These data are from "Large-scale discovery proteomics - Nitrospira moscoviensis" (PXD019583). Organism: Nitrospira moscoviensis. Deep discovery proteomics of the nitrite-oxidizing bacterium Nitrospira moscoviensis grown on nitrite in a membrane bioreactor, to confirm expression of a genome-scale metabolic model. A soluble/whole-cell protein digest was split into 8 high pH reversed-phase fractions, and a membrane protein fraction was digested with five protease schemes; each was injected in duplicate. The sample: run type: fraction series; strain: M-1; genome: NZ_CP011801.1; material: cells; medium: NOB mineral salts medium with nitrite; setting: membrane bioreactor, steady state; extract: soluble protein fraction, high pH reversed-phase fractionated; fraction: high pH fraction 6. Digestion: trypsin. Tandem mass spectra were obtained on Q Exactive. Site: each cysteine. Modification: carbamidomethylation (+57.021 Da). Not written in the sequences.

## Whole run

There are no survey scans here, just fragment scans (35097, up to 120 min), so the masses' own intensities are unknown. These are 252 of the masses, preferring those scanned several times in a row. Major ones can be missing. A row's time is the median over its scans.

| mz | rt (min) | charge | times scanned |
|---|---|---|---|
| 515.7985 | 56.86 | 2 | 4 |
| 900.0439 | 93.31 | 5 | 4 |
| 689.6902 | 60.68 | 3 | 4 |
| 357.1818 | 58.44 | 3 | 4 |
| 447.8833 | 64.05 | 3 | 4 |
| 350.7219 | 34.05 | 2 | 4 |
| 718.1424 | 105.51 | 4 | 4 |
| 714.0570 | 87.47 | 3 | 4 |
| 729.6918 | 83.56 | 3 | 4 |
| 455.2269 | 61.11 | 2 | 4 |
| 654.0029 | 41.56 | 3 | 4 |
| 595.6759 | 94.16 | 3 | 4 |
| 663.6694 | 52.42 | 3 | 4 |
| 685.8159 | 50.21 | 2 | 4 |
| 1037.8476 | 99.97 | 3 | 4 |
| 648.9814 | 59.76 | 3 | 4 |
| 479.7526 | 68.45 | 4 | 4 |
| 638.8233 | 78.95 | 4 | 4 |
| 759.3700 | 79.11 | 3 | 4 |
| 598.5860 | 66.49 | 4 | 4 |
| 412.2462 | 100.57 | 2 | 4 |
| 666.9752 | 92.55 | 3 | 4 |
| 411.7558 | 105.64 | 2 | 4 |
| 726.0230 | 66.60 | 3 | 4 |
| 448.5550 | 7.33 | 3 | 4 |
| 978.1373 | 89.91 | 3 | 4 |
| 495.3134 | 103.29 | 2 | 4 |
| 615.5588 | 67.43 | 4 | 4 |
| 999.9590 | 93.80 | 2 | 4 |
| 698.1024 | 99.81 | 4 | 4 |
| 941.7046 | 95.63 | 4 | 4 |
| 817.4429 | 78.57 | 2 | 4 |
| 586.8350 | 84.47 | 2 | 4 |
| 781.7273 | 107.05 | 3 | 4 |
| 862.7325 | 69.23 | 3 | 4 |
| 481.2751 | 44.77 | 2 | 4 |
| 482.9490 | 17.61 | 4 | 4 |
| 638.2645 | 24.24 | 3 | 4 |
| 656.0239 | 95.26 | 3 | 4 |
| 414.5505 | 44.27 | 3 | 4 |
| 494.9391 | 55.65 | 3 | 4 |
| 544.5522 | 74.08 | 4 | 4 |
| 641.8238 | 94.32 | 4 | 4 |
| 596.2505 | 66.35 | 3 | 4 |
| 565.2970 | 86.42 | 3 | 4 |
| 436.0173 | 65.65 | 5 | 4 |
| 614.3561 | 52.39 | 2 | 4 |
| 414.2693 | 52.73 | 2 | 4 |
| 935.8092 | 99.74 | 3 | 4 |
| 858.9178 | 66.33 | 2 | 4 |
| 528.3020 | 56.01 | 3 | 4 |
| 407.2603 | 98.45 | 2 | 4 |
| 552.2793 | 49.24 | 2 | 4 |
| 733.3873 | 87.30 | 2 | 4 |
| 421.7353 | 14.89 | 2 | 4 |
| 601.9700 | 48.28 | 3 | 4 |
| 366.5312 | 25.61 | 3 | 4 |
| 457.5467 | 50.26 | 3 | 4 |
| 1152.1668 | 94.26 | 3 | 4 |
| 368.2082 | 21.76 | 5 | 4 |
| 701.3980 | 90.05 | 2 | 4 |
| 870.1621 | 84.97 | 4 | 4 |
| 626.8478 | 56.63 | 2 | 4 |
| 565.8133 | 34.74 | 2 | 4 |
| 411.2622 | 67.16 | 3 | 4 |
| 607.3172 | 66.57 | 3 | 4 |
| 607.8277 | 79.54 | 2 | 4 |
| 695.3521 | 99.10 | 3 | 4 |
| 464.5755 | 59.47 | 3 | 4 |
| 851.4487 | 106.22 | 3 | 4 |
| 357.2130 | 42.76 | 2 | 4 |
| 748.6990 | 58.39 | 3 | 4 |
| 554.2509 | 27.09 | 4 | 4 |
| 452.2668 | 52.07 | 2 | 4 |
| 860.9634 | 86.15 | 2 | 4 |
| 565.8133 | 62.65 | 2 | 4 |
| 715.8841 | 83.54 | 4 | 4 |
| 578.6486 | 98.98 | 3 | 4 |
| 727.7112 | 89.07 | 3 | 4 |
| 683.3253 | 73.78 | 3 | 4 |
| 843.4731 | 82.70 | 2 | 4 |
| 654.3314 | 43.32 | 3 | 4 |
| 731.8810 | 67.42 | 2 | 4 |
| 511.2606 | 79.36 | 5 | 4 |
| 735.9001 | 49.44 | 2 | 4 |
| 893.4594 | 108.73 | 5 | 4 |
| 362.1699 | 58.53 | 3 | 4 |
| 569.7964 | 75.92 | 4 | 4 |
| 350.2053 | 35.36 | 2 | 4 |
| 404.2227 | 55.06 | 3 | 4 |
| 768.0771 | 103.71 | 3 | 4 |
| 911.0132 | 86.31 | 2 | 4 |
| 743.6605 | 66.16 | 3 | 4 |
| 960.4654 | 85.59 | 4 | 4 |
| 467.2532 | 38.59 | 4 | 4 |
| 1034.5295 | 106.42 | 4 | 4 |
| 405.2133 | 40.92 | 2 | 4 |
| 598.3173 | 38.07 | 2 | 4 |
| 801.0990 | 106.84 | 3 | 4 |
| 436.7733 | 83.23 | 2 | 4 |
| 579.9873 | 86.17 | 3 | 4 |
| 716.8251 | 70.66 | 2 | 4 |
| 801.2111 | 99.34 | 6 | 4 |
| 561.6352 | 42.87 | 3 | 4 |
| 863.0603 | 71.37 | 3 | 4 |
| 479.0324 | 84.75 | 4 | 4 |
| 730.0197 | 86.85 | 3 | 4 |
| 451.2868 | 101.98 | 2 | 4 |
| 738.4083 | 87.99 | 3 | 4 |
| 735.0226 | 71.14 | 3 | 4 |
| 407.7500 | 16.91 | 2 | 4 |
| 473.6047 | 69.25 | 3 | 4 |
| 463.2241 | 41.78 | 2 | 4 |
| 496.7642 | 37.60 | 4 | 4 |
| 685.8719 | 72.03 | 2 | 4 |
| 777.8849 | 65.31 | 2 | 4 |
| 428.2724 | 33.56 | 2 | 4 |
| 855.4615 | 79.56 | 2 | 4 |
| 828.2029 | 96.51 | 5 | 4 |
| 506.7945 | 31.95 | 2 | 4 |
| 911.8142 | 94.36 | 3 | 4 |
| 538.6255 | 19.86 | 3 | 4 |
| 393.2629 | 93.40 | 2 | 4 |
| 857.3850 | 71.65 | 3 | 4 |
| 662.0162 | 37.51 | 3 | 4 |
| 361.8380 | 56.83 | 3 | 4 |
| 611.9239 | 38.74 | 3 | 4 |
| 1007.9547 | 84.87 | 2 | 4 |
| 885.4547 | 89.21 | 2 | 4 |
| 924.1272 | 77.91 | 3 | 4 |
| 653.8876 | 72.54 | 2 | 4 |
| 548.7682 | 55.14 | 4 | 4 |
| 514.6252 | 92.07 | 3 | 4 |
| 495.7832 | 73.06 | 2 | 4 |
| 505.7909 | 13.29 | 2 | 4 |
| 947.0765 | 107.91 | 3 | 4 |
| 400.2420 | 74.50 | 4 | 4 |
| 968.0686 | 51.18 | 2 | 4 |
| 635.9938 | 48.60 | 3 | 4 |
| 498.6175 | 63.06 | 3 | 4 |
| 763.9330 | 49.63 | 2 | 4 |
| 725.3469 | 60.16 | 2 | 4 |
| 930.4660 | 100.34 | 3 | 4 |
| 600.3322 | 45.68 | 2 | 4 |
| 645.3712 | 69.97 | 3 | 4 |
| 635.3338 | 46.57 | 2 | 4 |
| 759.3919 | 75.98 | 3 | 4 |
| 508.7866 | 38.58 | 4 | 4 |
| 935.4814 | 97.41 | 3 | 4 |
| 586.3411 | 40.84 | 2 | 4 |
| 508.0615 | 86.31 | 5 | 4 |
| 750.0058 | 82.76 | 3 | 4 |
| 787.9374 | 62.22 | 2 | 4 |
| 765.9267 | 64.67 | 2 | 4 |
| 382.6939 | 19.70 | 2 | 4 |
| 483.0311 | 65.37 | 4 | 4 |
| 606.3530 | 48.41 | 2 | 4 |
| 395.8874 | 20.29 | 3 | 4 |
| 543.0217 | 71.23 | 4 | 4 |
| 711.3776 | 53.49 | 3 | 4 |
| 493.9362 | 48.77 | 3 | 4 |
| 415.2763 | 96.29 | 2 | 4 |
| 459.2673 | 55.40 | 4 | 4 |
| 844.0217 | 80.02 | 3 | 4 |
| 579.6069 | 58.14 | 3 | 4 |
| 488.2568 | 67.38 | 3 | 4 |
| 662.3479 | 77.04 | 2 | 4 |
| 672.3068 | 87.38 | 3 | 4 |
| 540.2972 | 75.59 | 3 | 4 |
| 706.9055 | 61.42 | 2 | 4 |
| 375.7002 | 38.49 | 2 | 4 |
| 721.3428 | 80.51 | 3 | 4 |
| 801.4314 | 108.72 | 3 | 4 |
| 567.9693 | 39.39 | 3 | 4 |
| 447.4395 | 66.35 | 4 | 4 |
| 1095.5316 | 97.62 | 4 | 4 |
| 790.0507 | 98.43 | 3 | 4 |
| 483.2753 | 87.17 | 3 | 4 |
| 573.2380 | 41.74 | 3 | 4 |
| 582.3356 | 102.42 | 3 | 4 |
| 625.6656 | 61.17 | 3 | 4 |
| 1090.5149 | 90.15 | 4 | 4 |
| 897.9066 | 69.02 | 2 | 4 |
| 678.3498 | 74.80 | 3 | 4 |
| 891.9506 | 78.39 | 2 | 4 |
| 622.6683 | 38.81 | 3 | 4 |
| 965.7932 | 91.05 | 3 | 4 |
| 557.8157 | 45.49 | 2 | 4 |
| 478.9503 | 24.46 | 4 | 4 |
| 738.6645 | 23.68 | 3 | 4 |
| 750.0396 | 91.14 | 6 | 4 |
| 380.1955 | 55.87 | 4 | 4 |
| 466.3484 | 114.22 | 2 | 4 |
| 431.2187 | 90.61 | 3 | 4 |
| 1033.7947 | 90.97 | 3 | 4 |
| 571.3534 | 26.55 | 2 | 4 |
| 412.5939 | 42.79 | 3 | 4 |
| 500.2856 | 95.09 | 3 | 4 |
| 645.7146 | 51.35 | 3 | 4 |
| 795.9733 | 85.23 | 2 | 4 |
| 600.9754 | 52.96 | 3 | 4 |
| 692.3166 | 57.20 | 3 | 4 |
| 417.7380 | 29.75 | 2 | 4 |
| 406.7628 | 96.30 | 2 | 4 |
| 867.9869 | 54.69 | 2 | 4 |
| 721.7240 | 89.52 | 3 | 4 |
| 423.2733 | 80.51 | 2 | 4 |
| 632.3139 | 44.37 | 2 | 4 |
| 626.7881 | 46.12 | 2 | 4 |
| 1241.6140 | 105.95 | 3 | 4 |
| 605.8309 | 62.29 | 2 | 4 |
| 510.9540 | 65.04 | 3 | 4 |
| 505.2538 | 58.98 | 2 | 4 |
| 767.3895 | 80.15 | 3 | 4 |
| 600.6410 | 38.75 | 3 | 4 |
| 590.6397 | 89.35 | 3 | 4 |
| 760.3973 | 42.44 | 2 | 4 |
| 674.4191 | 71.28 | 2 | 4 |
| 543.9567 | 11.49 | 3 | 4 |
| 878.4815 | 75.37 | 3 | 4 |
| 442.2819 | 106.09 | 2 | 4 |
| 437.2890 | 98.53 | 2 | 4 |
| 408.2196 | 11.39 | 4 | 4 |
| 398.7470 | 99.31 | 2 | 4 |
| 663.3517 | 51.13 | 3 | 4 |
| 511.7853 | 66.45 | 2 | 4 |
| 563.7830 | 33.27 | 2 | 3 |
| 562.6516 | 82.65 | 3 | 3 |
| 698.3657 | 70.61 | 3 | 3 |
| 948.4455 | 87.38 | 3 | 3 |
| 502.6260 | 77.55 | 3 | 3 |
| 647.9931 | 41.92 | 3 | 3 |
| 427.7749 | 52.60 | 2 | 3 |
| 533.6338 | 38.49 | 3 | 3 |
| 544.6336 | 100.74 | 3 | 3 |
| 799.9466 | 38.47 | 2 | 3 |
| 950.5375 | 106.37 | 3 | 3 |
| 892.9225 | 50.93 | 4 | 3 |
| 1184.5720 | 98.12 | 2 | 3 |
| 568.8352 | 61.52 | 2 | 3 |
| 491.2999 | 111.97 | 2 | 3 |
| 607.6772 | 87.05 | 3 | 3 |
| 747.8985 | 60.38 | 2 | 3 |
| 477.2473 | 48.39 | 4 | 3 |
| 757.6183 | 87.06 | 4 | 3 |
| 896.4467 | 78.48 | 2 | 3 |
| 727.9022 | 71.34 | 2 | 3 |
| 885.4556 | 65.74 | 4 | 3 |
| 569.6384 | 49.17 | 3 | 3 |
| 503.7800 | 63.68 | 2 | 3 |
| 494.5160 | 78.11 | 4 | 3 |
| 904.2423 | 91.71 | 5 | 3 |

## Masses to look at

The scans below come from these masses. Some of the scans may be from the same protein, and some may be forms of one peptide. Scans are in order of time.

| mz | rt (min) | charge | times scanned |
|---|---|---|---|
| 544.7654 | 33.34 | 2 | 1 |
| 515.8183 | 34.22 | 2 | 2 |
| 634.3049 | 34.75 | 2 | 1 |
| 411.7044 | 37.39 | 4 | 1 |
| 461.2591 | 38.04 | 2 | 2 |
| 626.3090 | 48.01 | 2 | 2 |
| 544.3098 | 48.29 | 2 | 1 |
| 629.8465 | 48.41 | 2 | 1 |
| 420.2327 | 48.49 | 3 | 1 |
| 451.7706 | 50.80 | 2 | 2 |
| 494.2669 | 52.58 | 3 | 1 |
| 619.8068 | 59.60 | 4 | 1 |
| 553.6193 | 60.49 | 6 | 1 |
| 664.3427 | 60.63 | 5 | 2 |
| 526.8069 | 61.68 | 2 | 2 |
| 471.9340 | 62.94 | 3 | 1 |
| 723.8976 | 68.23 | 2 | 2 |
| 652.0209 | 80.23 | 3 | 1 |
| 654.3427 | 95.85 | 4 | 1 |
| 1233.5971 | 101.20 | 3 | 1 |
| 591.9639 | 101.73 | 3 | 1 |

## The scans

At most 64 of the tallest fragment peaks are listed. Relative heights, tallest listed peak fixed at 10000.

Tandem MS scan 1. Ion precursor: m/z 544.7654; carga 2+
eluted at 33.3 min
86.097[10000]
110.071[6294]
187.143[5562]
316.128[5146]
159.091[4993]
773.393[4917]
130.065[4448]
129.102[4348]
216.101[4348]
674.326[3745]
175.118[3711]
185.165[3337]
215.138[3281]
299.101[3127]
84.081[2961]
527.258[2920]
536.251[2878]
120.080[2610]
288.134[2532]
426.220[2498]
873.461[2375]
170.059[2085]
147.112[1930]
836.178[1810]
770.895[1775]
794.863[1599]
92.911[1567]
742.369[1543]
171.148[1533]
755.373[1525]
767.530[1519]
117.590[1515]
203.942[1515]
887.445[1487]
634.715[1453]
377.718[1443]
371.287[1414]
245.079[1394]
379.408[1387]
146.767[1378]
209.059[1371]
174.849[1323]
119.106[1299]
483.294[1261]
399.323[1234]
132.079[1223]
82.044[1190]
Peaks accounted for:
m/z 175.118: y1+ +R
m/z 426.220: y4+ +HGG
m/z 527.258: y5+ +T
m/z 674.326: y6+ +F
m/z 773.393: y7+ +V
m/z 316.128: b2+ +WE
m/z 755.373: y7-H2O+
m/z 288.134: a2+
m/z 536.251: prec-NH3++
m/z 110.071: H immonium
m/z 120.080: F immonium
m/z 159.091: W immonium
Hits:
1. WEVFTHGGR [high]
Protein: Imidazole glycerol phosphate synthase subunit HisF (hisF, A0A0K2G8I8)

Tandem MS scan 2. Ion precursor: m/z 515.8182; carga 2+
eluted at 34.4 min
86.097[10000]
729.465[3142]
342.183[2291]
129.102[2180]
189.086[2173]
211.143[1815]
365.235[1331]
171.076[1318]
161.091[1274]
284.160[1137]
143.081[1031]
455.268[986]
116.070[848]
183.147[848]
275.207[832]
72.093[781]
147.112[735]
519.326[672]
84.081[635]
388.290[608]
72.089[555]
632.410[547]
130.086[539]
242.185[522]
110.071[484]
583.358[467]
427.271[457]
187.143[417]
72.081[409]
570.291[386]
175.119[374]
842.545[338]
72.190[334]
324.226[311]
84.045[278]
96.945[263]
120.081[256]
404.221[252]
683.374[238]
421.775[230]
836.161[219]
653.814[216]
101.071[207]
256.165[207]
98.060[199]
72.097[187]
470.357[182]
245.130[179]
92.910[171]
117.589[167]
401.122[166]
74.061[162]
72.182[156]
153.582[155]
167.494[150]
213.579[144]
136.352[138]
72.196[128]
Peaks accounted for:
m/z 147.112: y1+ +K
m/z 275.207: y2+ +K
m/z 388.290: y3+ +L
m/z 519.326: y4+ +M
m/z 632.410: y5+ +L
m/z 729.465: y6+ +P
m/z 365.235: y6++
m/z 842.545: y7+ +L
m/z 421.775: y7++
m/z 189.086: b2+ +ST
m/z 129.102: y1-H2O+
m/z 130.086: y1-NH3+
m/z 171.076: b2-H2O+
m/z 284.160: b3-H2O+
m/z 161.091: a2+
m/z 183.147: internal-LP-CO
m/z 211.143: internal-LP
m/z 242.185: internal-LK
m/z 245.130: internal-LM
m/z 324.226: internal-LPL
m/z 342.183: internal-PLM
m/z 455.268: internal-LPLM
m/z 583.358: internal-PLMLK
m/z 74.061: T immonium
m/z 84.081: K-NH3 immonium
m/z 86.097: L/I immonium
Hits:
1. STLPLMLKK [high]
Protein: Uncharacterized protein (NITMOv2_0635, A0A0K2G7X3)

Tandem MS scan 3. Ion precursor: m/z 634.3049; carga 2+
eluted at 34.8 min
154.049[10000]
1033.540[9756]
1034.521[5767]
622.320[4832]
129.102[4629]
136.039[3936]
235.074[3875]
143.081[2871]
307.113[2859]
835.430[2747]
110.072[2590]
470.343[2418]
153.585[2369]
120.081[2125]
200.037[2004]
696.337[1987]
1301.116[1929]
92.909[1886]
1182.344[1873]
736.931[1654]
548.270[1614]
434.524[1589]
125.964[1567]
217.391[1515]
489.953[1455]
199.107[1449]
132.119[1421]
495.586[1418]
Peaks accounted for:
m/z 622.320: y6+
m/z 835.430: y8+ +NV
m/z 1033.540: y10+ +PT
m/z 235.074: b2+ +SM[Oxidation]
m/z 120.081: F immonium
Hits:
1. SM[Oxidation]PTNVVFGGSR [fairly high]
Protein: Putative P-loop guanosine triphosphatase, CobW-like (NITMOv2_3444, A0A0K2GFW2)

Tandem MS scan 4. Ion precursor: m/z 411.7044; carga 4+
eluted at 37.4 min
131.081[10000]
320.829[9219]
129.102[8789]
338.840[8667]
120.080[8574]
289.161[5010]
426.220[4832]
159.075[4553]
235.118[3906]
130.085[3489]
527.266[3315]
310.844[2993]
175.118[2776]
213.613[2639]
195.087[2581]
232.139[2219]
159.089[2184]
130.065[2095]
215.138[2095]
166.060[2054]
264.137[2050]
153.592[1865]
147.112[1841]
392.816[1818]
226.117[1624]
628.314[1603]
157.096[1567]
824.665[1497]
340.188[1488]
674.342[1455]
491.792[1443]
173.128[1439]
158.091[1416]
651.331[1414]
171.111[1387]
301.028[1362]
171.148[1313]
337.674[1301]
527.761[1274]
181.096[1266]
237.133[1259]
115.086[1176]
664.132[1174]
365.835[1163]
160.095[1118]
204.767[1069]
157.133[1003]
Relative to scan 1, this peptide measures about 555.27 Da heavier. Recurring here: that scan's y1+, y4+ and y5+.
Peaks accounted for:
m/z 175.118: y1+ +R
m/z 232.139: y2+ +G
m/z 289.161: y3+ +G
m/z 426.220: y4+ +H
m/z 213.613: y4++
m/z 527.266: y5+ +T
m/z 264.137: y5++
m/z 337.674: y6++ +F
m/z 651.331: y11++
m/z 159.075: b2+ +SA
m/z 158.091: y1-NH3+
m/z 131.081: a2+
m/z 195.087: internal-HG
m/z 120.080: F immonium
m/z 159.089: W immonium
Hits:
1. SASPGRWEVFTHGGR [high]
Protein: Imidazole glycerol phosphate synthase subunit HisF (hisF, A0A0K2G8I8)

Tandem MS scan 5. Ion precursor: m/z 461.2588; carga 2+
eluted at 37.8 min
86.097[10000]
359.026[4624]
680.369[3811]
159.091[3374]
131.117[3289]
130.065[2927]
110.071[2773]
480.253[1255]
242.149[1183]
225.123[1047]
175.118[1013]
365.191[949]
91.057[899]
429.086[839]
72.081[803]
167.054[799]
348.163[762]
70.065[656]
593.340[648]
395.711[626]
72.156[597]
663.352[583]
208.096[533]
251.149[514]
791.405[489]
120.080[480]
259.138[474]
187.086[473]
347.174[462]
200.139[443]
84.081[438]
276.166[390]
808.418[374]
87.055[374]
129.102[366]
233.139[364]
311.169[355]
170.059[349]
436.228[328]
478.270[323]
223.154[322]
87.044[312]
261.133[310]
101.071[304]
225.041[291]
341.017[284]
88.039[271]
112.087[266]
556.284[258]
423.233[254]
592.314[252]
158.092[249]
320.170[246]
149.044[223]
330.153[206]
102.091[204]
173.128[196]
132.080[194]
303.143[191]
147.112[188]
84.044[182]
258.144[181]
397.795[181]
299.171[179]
Peaks accounted for:
m/z 175.118: y1+ +R
m/z 276.166: y2+ +T
m/z 423.233: y3+ +F
m/z 480.253: y4+ +G
m/z 593.340: y5+ +L
m/z 680.369: y6+ +S
m/z 242.149: b2+ +LQ
m/z 158.092: y1-NH3+
m/z 259.138: y2-NH3+
m/z 791.405: y7-NH3+
m/z 395.711: y7-H2O++
m/z 225.123: b2-NH3+
m/z 311.169: b3-H2O+
m/z 258.144: internal-SLG
m/z 84.044: Q-NH3 immonium
m/z 86.097: L/I immonium
m/z 101.071: Q immonium
m/z 112.087: R-NH3 immonium
m/z 120.080: F immonium
Hits:
1. LQSLGFTR [high]
Protein: Uncharacterized protein (NITMOv2_0635, A0A0K2G7X3)

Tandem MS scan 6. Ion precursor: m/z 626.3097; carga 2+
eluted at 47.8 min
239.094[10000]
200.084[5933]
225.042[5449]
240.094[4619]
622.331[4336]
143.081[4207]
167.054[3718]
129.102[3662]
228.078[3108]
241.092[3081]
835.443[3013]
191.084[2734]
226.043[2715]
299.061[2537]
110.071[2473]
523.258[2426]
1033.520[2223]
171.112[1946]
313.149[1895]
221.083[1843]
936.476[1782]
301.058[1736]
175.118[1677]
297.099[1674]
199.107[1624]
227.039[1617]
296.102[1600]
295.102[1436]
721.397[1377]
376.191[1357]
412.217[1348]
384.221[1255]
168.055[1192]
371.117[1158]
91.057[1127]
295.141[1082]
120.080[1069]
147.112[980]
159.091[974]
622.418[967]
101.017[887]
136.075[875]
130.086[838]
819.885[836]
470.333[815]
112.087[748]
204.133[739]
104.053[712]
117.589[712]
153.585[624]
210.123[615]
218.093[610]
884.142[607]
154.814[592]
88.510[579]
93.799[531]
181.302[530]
Relative to scan 3, the neutral mass is about 15.99 Da lighter. Shared peaks include that scan's y6+, y8+ and y10+.
Peaks accounted for:
m/z 175.118: y1+ +R
m/z 376.191: y4+ +GGS
m/z 523.258: y5+ +F
m/z 622.331: y6+ +V
m/z 721.397: y7+ +V
m/z 835.443: y8+ +N
m/z 936.476: y9+ +T
m/z 1033.520: y10+ +P
m/z 191.084: a2+
m/z 104.053: M immonium
m/z 112.087: R-NH3 immonium
m/z 120.080: F immonium
Hits:
1. SMPTNVVFGGSR [high]
Protein: Putative P-loop guanosine triphosphatase, CobW-like (NITMOv2_3444, A0A0K2GFW2)

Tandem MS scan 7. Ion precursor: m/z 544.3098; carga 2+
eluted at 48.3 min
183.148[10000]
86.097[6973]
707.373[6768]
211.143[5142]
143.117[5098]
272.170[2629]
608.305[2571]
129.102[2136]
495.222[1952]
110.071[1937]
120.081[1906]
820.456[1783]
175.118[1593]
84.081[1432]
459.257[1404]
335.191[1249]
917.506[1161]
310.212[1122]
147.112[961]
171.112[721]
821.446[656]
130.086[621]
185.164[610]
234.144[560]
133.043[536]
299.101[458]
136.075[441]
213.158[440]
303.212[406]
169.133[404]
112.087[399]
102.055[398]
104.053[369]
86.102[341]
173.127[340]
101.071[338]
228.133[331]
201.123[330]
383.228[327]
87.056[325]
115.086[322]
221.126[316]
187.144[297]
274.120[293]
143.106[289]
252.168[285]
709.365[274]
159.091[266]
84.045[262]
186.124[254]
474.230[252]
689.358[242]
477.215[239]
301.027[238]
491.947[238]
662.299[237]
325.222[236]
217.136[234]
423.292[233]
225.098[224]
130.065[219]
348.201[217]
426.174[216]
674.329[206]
Peaks accounted for:
m/z 147.112: y1+ +K
m/z 234.144: y2+ +S
m/z 335.191: y3+ +T
m/z 495.222: y4+ +C
m/z 608.305: y5+ +L
m/z 707.373: y6+ +V
m/z 820.456: y7+ +I
m/z 917.506: y8+ +P
m/z 459.257: y8++
m/z 171.112: b2+ +GI
m/z 129.102: y1-H2O+
m/z 130.086: y1-NH3+
m/z 477.215: y4-H2O+
m/z 689.358: y6-H2O+
m/z 143.117: a2+
m/z 183.148: internal-IP-CO
m/z 185.164: internal-IV-CO
m/z 211.143: internal-IP
m/z 213.158: internal-IV
m/z 274.120: internal-LC
m/z 310.212: internal-PIV
m/z 423.292: internal-IPIV
m/z 84.081: K-NH3 immonium
m/z 86.097: L/I immonium
m/z 133.043: C(cam) immonium
Hits:
1. GIPIVLCTSK [high]
Protein: Protein PilH (pilH, A0A0K2GBL7)

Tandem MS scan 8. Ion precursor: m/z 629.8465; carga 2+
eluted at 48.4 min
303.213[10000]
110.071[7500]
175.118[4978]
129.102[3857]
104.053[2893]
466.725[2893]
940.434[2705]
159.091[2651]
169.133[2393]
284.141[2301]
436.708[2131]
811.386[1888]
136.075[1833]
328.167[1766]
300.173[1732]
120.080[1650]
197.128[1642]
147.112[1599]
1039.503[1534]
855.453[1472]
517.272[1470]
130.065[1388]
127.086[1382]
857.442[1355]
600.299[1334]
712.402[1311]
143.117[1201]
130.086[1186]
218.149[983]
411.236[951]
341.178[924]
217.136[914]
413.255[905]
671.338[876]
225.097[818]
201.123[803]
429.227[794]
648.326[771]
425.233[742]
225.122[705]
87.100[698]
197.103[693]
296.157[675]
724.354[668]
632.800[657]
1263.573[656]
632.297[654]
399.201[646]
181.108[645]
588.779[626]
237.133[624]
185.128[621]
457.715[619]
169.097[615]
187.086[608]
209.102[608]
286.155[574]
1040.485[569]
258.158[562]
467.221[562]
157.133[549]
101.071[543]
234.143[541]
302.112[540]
Peaks accounted for: none made
Hits: unidentified

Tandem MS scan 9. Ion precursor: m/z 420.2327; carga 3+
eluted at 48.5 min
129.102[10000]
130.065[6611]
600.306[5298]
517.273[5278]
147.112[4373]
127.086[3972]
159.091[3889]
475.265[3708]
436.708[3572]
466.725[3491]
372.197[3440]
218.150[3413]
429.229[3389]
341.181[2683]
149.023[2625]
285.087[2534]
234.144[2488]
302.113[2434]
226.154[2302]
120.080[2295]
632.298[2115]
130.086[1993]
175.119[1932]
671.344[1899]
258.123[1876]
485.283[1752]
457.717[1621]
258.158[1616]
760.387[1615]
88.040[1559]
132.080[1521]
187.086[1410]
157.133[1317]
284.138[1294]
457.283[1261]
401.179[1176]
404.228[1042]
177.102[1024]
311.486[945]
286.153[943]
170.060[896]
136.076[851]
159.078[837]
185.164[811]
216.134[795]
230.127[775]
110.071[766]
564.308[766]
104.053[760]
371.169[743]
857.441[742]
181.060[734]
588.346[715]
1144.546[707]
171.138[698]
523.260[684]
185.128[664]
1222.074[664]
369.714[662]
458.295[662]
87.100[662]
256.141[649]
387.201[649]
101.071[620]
Peaks accounted for:
m/z 147.112: y1+ +K
m/z 218.150: y2+ +A
m/z 404.228: y3+ +W
m/z 475.265: y4+ +A
m/z 588.346: y5+ +I
m/z 372.197: b4+
m/z 485.283: b5+ +L
m/z 600.306: b6+ +D
m/z 671.344: b7+ +A
m/z 129.102: y1-H2O+
m/z 130.086: y1-NH3+
m/z 387.201: y3-NH3+
m/z 457.283: a5+
m/z 88.040: D immonium
m/z 159.091: W immonium
Hits:
1. RGTGLDAIAWAK [high]
Protein: Imidazole glycerol phosphate synthase subunit HisF (hisF, A0A0K2G8I8)

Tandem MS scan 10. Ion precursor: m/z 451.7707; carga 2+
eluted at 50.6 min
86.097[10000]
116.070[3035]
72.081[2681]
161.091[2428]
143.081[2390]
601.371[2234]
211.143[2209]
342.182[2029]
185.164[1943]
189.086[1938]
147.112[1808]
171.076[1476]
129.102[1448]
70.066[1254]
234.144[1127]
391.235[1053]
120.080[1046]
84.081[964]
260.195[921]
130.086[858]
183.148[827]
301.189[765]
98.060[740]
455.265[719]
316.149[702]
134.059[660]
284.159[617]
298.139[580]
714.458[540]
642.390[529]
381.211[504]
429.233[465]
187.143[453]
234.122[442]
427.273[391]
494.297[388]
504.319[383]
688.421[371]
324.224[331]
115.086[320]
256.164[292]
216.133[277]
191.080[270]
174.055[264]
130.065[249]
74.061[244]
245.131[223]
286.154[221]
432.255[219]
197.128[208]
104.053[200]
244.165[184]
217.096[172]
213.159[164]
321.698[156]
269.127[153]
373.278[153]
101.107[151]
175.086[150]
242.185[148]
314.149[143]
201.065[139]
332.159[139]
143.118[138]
Against scan 2, this peptide measures about 128.10 Da lighter. Shared peaks include that scan's b2+ and y1+. Moved by the same mass, divided by the ion's charge: scan 2's y3+ to 260.195 (y2+ here), y4+ to 391.235 (y3+ here), y5+ to 504.319 (y4+ here), y6+ to 601.371 (y5+ here), y6++ to 301.189 (y5++ here).
Peaks accounted for:
m/z 147.112: y1+ +K
m/z 260.195: y2+ +L
m/z 391.235: y3+ +M
m/z 504.319: y4+ +L
m/z 601.371: y5+ +P
m/z 301.189: y5++
m/z 714.458: y6+ +L
m/z 189.086: b2+ +ST
m/z 129.102: y1-H2O+
m/z 130.086: y1-NH3+
m/z 242.185: y2-H2O+
m/z 171.076: b2-H2O+
m/z 284.159: b3-H2O+
m/z 381.211: b4-H2O+
m/z 494.297: b5-H2O+
m/z 161.091: a2+
m/z 183.148: internal-LP-CO
m/z 211.143: internal-LP
m/z 245.131: internal-LM
m/z 324.224: internal-LPL
m/z 342.182: internal-PLM
m/z 455.265: internal-LPLM
m/z 70.066: P immonium
m/z 74.061: T immonium
m/z 84.081: K-NH3 immonium
m/z 86.097: L/I immonium
m/z 101.107: K immonium
m/z 104.053: M immonium
Hits:
1. STLPLMLK [high]
Protein: Uncharacterized protein (NITMOv2_0635, A0A0K2G7X3)

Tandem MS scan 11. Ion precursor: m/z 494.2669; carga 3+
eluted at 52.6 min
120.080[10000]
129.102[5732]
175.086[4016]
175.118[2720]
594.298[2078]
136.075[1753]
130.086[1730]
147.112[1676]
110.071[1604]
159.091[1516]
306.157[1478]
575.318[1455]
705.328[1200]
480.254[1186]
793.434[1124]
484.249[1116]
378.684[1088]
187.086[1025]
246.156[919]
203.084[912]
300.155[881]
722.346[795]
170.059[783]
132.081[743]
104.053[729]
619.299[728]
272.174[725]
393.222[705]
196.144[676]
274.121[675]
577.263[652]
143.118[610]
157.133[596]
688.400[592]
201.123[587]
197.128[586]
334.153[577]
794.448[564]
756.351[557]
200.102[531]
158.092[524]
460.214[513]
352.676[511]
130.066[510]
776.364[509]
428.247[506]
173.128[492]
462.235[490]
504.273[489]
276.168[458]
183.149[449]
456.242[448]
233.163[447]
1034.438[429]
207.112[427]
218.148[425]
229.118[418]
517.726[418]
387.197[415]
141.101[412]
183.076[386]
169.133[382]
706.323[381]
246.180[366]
Peaks accounted for:
m/z 175.118: y1+ +R
m/z 246.156: y2+ +A
m/z 393.222: y3+ +F
m/z 480.254: y4+ +S
m/z 594.298: y5+ +N
m/z 722.346: y6+ +Q
m/z 276.168: b2+ +FK
m/z 462.235: b4+ +AD
m/z 575.318: b5+ +I
m/z 688.400: b6+ +L
m/z 158.092: y1-NH3+
m/z 577.263: y5-NH3+
m/z 705.328: y6-NH3+
m/z 352.676: y6-H2O++
m/z 776.364: y7-NH3+
m/z 300.155: internal-ADI
m/z 428.247: internal-KADI
m/z 120.080: F immonium
Hits:
1. FKADILAQNSFAR [high]
Protein: Putative P-loop guanosine triphosphatase, CobW-like (NITMOv2_3444, A0A0K2GFW2)

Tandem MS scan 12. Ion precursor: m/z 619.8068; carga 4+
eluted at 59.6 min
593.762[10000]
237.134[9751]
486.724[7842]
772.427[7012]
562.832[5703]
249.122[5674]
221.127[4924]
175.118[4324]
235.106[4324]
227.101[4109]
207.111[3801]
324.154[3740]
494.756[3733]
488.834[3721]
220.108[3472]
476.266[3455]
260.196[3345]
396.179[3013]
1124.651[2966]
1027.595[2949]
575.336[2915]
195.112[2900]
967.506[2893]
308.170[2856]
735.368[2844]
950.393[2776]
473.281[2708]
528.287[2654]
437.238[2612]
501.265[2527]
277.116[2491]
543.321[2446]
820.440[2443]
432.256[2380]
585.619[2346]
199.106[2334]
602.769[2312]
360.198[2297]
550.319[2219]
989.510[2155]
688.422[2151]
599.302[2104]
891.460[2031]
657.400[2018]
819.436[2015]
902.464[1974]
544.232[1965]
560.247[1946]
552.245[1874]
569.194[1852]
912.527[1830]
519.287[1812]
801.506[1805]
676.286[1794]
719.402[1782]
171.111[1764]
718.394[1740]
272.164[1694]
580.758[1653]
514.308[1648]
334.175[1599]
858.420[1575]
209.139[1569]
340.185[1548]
Peaks accounted for: none made
Hits: unassigned

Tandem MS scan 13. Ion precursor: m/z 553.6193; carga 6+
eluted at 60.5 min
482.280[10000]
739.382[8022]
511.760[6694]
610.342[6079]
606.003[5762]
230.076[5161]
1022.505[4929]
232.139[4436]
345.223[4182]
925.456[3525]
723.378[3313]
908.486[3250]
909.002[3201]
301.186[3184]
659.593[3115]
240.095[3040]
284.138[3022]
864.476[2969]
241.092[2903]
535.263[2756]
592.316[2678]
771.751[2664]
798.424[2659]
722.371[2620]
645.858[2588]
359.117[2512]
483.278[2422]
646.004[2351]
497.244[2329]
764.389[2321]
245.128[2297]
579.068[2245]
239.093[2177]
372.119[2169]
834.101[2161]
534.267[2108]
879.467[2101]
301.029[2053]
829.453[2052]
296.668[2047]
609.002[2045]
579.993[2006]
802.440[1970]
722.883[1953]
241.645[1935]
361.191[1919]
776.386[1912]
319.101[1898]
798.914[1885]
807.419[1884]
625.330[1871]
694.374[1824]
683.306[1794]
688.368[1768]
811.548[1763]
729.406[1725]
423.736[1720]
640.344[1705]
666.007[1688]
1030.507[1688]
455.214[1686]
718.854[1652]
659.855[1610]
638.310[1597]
Peaks accounted for:
m/z 232.139: y2+ +GR
m/z 345.223: y3+ +L
m/z 482.280: y4+ +H
m/z 241.645: y4++
m/z 610.342: y5+ +Q
m/z 739.382: y6+ +E
m/z 925.456: y7+ +W
m/z 1022.505: y8+ +P
m/z 511.760: y8++
m/z 908.486: y16++
m/z 606.003: y16+++
m/z 361.191: y6-H2O++
m/z 864.476: y15-NH3++
m/z 359.117: internal-NDE
m/z 455.214: internal-DEPI
m/z 534.267: internal-PIHAN[Deamidated]
Hits:
1. LNDEPIHAN[Deamidated]GRPADARPVIAVSPWEQHLGR [low]
2. LN[Deamidated]DEPIHANGRPADARPVIAVSPWEQHLGR [very low]
Protein: Putative Inositol-phosphate phosphatase (NITMOv2_4820, A0A0K2GJQ6)

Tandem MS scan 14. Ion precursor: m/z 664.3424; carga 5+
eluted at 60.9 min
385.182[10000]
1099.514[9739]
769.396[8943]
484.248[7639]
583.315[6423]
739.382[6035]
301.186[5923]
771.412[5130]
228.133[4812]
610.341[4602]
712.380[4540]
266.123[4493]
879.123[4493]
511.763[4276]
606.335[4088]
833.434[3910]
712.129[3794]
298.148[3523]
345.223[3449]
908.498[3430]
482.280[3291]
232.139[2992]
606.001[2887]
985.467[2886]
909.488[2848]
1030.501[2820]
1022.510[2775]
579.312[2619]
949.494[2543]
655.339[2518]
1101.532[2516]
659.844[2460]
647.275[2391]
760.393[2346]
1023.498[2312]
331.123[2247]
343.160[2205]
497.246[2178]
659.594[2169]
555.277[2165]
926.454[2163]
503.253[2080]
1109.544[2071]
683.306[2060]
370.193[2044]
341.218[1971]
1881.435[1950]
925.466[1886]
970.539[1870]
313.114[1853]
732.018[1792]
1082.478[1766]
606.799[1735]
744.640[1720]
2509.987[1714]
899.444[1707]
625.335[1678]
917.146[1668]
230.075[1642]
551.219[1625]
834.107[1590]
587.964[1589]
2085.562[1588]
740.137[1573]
Peaks accounted for:
m/z 232.139: y2+ +GR
m/z 345.223: y3+ +L
m/z 482.280: y4+ +H
m/z 610.341: y5+ +Q
m/z 739.382: y6+ +E
m/z 370.193: y6++
m/z 925.466: y7+ +W
m/z 1022.510: y8+ +P
m/z 511.763: y8++
m/z 1109.544: y9+ +S
m/z 555.277: y9++
m/z 908.498: y16++
m/z 606.001: y16+++
m/z 771.412: y21+++
m/z 833.434: y23+++ +AN[Deamidated]
m/z 879.123: y24+++ +H
m/z 228.133: b2+ +LN
m/z 343.160: b3+ +D
m/z 503.253: y8-NH3++
m/z 606.335: y16+++ M+1
Hits:
1. LNDEPIHAN[Deamidated]GRPADARPVIAVSPWEQHLGR with an M+1 precursor [fairly high]
Protein: Putative Inositol-phosphate phosphatase (NITMOv2_4820, A0A0K2GJQ6)

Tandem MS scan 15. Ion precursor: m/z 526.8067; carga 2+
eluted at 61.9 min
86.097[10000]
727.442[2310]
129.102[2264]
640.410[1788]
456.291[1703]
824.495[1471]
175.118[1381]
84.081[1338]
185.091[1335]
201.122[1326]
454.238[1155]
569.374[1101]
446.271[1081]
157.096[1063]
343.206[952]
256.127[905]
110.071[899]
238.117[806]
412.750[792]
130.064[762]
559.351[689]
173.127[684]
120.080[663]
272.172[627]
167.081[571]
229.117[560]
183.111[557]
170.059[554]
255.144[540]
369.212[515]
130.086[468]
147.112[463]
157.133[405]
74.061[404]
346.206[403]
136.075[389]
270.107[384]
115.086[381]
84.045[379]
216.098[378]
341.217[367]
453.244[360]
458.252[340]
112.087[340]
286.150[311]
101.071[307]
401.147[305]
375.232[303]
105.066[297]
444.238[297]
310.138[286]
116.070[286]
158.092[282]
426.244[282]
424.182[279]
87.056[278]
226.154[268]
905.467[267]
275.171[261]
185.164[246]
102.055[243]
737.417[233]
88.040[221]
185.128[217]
Peaks accounted for:
m/z 175.118: y1+ +R
m/z 272.172: y2+ +P
m/z 343.206: y3+ +A
m/z 456.291: y4+ +L
m/z 569.374: y5+ +L
m/z 640.410: y6+ +A
m/z 727.442: y7+ +S
m/z 824.495: y8+ +P
m/z 412.750: y8++
m/z 229.117: b2+ +LD
m/z 158.092: y1-NH3+
m/z 255.144: y2-NH3+
m/z 201.122: a2+
m/z 157.096: internal-PS-CO
m/z 157.133: internal-AL-CO
m/z 167.081: internal-PS-H2O
m/z 185.091: internal-PS
m/z 185.128: internal-AL
m/z 238.117: internal-PSA-H2O
m/z 256.127: internal-PSA
m/z 369.212: internal-PSAL
m/z 86.097: L/I immonium
m/z 88.040: D immonium
m/z 112.087: R-NH3 immonium
Hits:
1. LDPSALLAPR [high]
Protein: Putative P-loop guanosine triphosphatase, CobW-like (NITMOv2_3444, A0A0K2GFW2)
Likely co-fragmented peptide: REPAPPKEPGDMIKPPDNVLASLR (5+, m/z 526.28): b2+ 286.150, y3+ 375.232, y4+ 446.271, b4+ 454.238, y5+ 559.351

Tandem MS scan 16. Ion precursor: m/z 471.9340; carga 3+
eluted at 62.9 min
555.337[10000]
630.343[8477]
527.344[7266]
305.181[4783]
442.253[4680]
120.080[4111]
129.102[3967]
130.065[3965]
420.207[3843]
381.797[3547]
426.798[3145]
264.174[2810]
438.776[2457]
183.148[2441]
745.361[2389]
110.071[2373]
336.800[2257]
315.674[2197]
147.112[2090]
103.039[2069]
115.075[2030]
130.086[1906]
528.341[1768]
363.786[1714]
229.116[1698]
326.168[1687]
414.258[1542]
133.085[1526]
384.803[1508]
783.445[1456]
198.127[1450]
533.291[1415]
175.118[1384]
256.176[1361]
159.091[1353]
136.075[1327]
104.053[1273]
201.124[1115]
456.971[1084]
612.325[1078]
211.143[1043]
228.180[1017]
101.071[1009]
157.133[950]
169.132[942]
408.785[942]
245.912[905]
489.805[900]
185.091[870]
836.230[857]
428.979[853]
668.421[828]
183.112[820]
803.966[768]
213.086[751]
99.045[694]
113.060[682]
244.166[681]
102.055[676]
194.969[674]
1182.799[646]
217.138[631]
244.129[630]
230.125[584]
Peaks accounted for:
m/z 147.112: y1+ +K
m/z 305.181: y3+ +GT
m/z 420.207: y4+ +D
m/z 533.291: y5+ +I
m/z 630.343: y6+ +P
m/z 315.674: y6++
m/z 256.176: b2+ +RV
m/z 442.253: b3+ +W
m/z 555.337: b4+ +I
m/z 668.421: b5+ +I
m/z 783.445: b6+ +D
m/z 129.102: y1-H2O+
m/z 130.086: y1-NH3+
m/z 120.080: b2-NH3++
m/z 228.180: a2+
m/z 414.258: a3+
m/z 527.344: a4+
m/z 183.148: internal-PI-CO
m/z 185.091: internal-DP-CO
m/z 201.124: internal-ID-CO
m/z 211.143: internal-PI
m/z 213.086: internal-DP
m/z 229.116: internal-ID
m/z 326.168: internal-IDP
m/z 159.091: W immonium
Hits:
1. RVWIIDPIDGTK with an M+1 precursor [high]
Protein: Putative Inositol-phosphate phosphatase (NITMOv2_4820, A0A0K2GJQ6)

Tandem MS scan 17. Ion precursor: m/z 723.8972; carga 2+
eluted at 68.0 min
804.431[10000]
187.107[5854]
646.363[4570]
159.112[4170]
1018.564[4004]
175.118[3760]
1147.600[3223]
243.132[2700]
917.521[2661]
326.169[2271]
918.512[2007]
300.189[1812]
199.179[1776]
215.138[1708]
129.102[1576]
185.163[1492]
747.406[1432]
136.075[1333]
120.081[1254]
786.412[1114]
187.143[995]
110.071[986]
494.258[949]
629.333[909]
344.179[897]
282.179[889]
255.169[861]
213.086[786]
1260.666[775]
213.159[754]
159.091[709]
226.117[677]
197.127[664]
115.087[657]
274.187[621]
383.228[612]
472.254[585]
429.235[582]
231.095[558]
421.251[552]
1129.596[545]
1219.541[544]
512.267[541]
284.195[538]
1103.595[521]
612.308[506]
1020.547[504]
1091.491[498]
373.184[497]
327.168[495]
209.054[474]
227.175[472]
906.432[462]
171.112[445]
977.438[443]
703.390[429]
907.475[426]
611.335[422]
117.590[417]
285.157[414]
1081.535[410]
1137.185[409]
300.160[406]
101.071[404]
Peaks accounted for:
m/z 175.118: y1+ +R
m/z 274.187: y2+ +V
m/z 421.251: y3+ +F
m/z 646.363: y5+ +PQ
m/z 747.406: y6+ +T
m/z 804.431: y7+ +G
m/z 917.521: y8+ +L
m/z 1018.564: y9+ +T
m/z 1147.600: y10+ +E
m/z 187.107: b2+ +SV
m/z 300.189: b3+ +I
m/z 429.235: b4+ +E
m/z 629.333: y5-NH3+
m/z 786.412: y7-H2O+
m/z 1129.596: y10-H2O+
m/z 282.179: b3-H2O+
m/z 512.267: b5-H2O+
m/z 159.112: a2+
m/z 171.112: internal-LG
m/z 185.163: internal-VI-CO
m/z 187.143: internal-TL-CO
m/z 197.127: internal-TL-H2O
m/z 213.086: internal-ET-H2O
m/z 213.159: internal-VI
m/z 215.138: internal-TL
m/z 226.117: internal-PQ
m/z 231.095: internal-ET
m/z 243.132: internal-IE
m/z 326.169: internal-IET-H2O
m/z 344.179: internal-IET
m/z 373.184: internal-PQF
m/z 472.254: internal-PQFV
m/z 101.071: Q immonium
m/z 120.081: F immonium
Hits:
1. SVIETLGTPQFVR [high]
Protein: Peptidyl-tRNA hydrolase (pth, A0A0K2G8A0)

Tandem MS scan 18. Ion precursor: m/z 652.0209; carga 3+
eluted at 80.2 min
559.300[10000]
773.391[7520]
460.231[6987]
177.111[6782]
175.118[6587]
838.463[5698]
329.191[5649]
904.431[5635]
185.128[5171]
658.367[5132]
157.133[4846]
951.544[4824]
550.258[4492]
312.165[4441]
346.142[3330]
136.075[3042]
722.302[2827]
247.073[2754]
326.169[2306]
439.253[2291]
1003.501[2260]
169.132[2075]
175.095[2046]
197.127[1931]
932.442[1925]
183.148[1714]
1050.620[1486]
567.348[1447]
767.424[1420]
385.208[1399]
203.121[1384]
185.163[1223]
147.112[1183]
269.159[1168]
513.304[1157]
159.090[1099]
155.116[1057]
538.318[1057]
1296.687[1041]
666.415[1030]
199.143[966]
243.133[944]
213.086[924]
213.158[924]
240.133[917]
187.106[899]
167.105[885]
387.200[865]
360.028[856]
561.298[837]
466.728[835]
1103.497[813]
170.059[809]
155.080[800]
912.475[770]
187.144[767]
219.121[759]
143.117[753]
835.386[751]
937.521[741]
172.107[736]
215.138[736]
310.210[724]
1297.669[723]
Peaks accounted for:
m/z 175.118: y1+ +R
m/z 329.191: y3+ +PG
m/z 460.231: y4+ +M
m/z 559.300: y5+ +V
m/z 658.367: y6+ +V
m/z 773.391: y7+ +D
m/z 387.200: y7++
m/z 904.431: y8+ +M
m/z 1003.501: y9+ +V
m/z 185.128: b2+ +IA
m/z 385.208: b4+ +AE
m/z 513.304: b5+ +K
m/z 838.463: b8+ +PDL
m/z 951.544: b9+ +I
m/z 1050.620: b10+ +V
m/z 1296.687: b12+ +MD
m/z 312.165: y3-NH3+
m/z 912.475: y17-NH3++
m/z 157.133: a2+
m/z 155.080: internal-PG
m/z 185.163: internal-IV-CO
m/z 199.143: internal-VV
m/z 213.086: internal-PD
m/z 213.158: internal-IV
m/z 247.073: internal-MD
m/z 326.169: internal-PDL
m/z 346.142: internal-VMD
m/z 439.253: internal-PDLI
m/z 538.318: internal-PDLIV
Hits:
1. IAAEKPDLIVMDVVMPGR [high]
Protein: Protein PilH (pilH, A0A0K2GBL7)

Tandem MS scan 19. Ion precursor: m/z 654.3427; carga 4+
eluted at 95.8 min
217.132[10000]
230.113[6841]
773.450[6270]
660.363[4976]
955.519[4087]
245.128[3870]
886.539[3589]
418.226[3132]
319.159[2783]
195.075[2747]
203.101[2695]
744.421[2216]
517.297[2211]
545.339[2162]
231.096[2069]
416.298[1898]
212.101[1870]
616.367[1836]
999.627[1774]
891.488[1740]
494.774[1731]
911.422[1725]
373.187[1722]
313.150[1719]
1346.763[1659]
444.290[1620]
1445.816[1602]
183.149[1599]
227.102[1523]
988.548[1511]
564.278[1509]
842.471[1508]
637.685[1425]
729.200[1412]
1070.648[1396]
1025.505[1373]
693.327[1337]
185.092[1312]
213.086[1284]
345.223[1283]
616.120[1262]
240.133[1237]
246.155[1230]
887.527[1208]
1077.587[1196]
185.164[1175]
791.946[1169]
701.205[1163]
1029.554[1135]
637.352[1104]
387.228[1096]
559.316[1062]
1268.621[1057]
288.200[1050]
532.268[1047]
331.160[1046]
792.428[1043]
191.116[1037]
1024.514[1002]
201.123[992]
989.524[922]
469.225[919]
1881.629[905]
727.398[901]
Peaks accounted for: none made
Hits: no peptide assigned

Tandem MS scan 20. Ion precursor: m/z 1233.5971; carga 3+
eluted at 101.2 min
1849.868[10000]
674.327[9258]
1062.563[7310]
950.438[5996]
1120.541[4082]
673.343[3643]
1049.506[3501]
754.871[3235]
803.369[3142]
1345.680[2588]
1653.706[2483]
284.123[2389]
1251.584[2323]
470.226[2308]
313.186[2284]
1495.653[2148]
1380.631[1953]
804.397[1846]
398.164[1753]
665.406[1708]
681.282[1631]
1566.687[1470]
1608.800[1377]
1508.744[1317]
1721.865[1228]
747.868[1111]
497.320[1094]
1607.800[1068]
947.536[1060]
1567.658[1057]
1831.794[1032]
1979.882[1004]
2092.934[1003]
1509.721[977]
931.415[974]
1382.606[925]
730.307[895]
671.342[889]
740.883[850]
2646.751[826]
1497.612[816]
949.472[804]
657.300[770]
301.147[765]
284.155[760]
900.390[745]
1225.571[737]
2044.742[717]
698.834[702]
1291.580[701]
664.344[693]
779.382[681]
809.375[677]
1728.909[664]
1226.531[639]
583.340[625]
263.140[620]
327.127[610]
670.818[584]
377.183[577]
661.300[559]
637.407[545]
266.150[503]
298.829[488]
Peaks accounted for:
m/z 674.327: y5+
m/z 803.369: y6+ +E
m/z 950.438: y7+ +F
m/z 1049.506: y8+ +V
m/z 1120.541: y9+ +A
m/z 1251.584: y10+ +M
m/z 1380.631: y11+ +E
m/z 1495.653: y12+ +D
m/z 1566.687: y13+ +A
m/z 1653.706: y14+ +S
m/z 497.320: b5+
m/z 665.406: b7+ +PA
m/z 947.536: b10+ +PGQ
m/z 1062.563: b11+ +D
m/z 1345.680: b14+ +PAD
m/z 673.343: b14++
m/z 1508.744: b15+ +Y
m/z 754.871: b15++
m/z 1607.800: b16+ +V
m/z 657.300: y5-NH3+
m/z 664.344: b14-H2O++
m/z 637.407: a7+
m/z 263.140: internal-YV
m/z 266.150: internal-PAP
m/z 284.123: internal-DPA
m/z 398.164: internal-PGQD
m/z 470.226: internal-PVSAD
m/z 1608.800: b16+ M+1
Hits:
1. IGIGRPAPGQDPADYVLEPVSADEMAVFEPCLER [high]
Protein: Peptidyl-tRNA hydrolase (pth, A0A0K2G8A0)

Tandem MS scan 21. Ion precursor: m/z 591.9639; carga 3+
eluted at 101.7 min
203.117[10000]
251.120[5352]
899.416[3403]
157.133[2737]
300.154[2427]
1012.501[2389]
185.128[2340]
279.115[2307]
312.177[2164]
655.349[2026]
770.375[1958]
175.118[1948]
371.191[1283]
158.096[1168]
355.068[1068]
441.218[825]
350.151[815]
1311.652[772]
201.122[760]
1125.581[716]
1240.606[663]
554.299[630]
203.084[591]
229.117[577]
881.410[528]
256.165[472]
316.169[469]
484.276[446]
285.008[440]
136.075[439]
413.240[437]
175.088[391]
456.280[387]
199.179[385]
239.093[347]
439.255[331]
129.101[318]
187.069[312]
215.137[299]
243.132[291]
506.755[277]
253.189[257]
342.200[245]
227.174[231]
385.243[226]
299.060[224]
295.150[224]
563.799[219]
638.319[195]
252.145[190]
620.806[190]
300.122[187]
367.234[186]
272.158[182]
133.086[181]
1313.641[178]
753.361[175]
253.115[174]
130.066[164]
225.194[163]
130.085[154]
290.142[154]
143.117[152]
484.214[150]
Peaks accounted for:
m/z 175.118: y1+ +R
m/z 312.177: y2+ +H
m/z 441.218: y3+ +E
m/z 554.299: y4+ +L
m/z 655.349: y5+ +T
m/z 770.375: y6+ +D
m/z 899.416: y7+ +E
m/z 1012.501: y8+ +L
m/z 506.755: y8++
m/z 1125.581: y9+ +L
m/z 1240.606: y10+ +D
m/z 620.806: y10++
m/z 1311.652: y11+ +A
m/z 279.115: b2+ +FM
m/z 350.151: b3+ +A
m/z 295.150: y2-NH3+
m/z 638.319: y5-NH3+
m/z 881.410: y7-H2O+
m/z 251.120: a2+
m/z 157.133: internal-AL-CO
m/z 175.088: internal-MA-CO
m/z 185.128: internal-AL
m/z 187.069: internal-AD
m/z 199.179: internal-LL-CO
m/z 201.122: internal-DL-CO
m/z 203.084: internal-MA
m/z 215.137: internal-TL
m/z 227.174: internal-LL
m/z 229.117: internal-DL
m/z 243.132: internal-LE
m/z 256.165: internal-ALA
m/z 300.154: internal-LAD
m/z 316.169: internal-MAL
m/z 342.200: internal-DLL
m/z 371.191: internal-ALAD
m/z 413.240: internal-LADL
Hits:
1. FMALADLLEDTLEHR [high]
Protein: Polymerase nucleotidyl transferase domain-containing protein (NITMOv2_3728, A0A0K2GGN2)

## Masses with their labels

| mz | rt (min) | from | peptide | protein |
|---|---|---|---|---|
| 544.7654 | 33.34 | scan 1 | WEVFTHGGR | hisF |
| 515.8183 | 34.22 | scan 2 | STLPLMLKK | Uncharacterized protein (A0A0K2G7X3) |
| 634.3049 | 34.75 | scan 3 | SM[Oxidation]PTNVVFGGSR | Putative P-loop guanosine triphosphatase, CobW-like (A0A0K2GFW2) |
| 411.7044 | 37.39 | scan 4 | SASPGRWEVFTHGGR | hisF |
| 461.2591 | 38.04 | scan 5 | LQSLGFTR | Uncharacterized protein (A0A0K2G7X3) |
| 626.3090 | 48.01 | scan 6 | SMPTNVVFGGSR | Putative P-loop guanosine triphosphatase, CobW-like (A0A0K2GFW2) |
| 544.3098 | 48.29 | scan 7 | GIPIVLCTSK | pilH |
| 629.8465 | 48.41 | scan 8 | unlabelled | - |
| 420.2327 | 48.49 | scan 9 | RGTGLDAIAWAK | hisF |
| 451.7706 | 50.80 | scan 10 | STLPLMLK | Uncharacterized protein (A0A0K2G7X3) |
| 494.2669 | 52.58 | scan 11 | FKADILAQNSFAR | Putative P-loop guanosine triphosphatase, CobW-like (A0A0K2GFW2) |
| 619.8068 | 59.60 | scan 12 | unlabelled | - |
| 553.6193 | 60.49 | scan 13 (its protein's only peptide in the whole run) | LNDEPIHAN[Deamidated]GRPADARPVIAVSPWEQHLGR (uncertain) | Putative Inositol-phosphate phosphatase (A0A0K2GJQ6) (rests on one peptide) |
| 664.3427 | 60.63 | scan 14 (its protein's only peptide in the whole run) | LNDEPIHAN[Deamidated]GRPADARPVIAVSPWEQHLGR with an M+1 precursor | Putative Inositol-phosphate phosphatase (A0A0K2GJQ6) (rests on one peptide) |
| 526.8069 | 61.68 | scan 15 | LDPSALLAPR | Putative P-loop guanosine triphosphatase, CobW-like (A0A0K2GFW2) |
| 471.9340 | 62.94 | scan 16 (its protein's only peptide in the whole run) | RVWIIDPIDGTK with an M+1 precursor | Putative Inositol-phosphate phosphatase (A0A0K2GJQ6) (rests on one peptide) |
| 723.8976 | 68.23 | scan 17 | SVIETLGTPQFVR | pth |
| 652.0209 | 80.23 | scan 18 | IAAEKPDLIVMDVVMPGR | pilH |
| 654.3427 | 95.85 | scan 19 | unlabelled | - |
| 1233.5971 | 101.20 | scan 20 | IGIGRPAPGQDPADYVLEPVSADEMAVFEPCLER | pth |
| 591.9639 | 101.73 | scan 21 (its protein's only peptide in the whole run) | FMALADLLEDTLEHR | Polymerase nucleotidyl transferase domain-containing protein (A0A0K2GGN2) (rests on one peptide) |

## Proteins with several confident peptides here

- Scans 1, 4 and 9: 3 peptides of Imidazole glycerol phosphate synthase subunit HisF (hisF, A0A0K2G8I8). These scans cover residues 134-160 of its 260 residues.
- Scans 2, 5 and 10: 3 peptides of Uncharacterized protein (NITMOv2_0635, A0A0K2G7X3). These scans cover residues 2-10 and 72-79 of its 105 residues.
- Scans 3, 6, 11 and 15: 3 peptides of Putative P-loop guanosine triphosphatase, CobW-like (NITMOv2_3444, A0A0K2GFW2). These scans cover residues 166-178, 187-196 and 202-213 of its 323 residues.
- Scans 7 and 18: 2 peptides of Protein PilH (pilH, A0A0K2GBL7). These scans cover residues 41-58 and 75-84 of its 120 residues.
- Scans 13, 14 and 16: 2 peptides of Putative Inositol-phosphate phosphatase (NITMOv2_4820, A0A0K2GJQ6). These scans cover residues 80-91 and 136-165 of its 262 residues.
- Scans 17 and 20: 2 peptides of Peptidyl-tRNA hydrolase (pth, A0A0K2G8A0). These scans cover residues 115-127 and 130-163 of its 193 residues.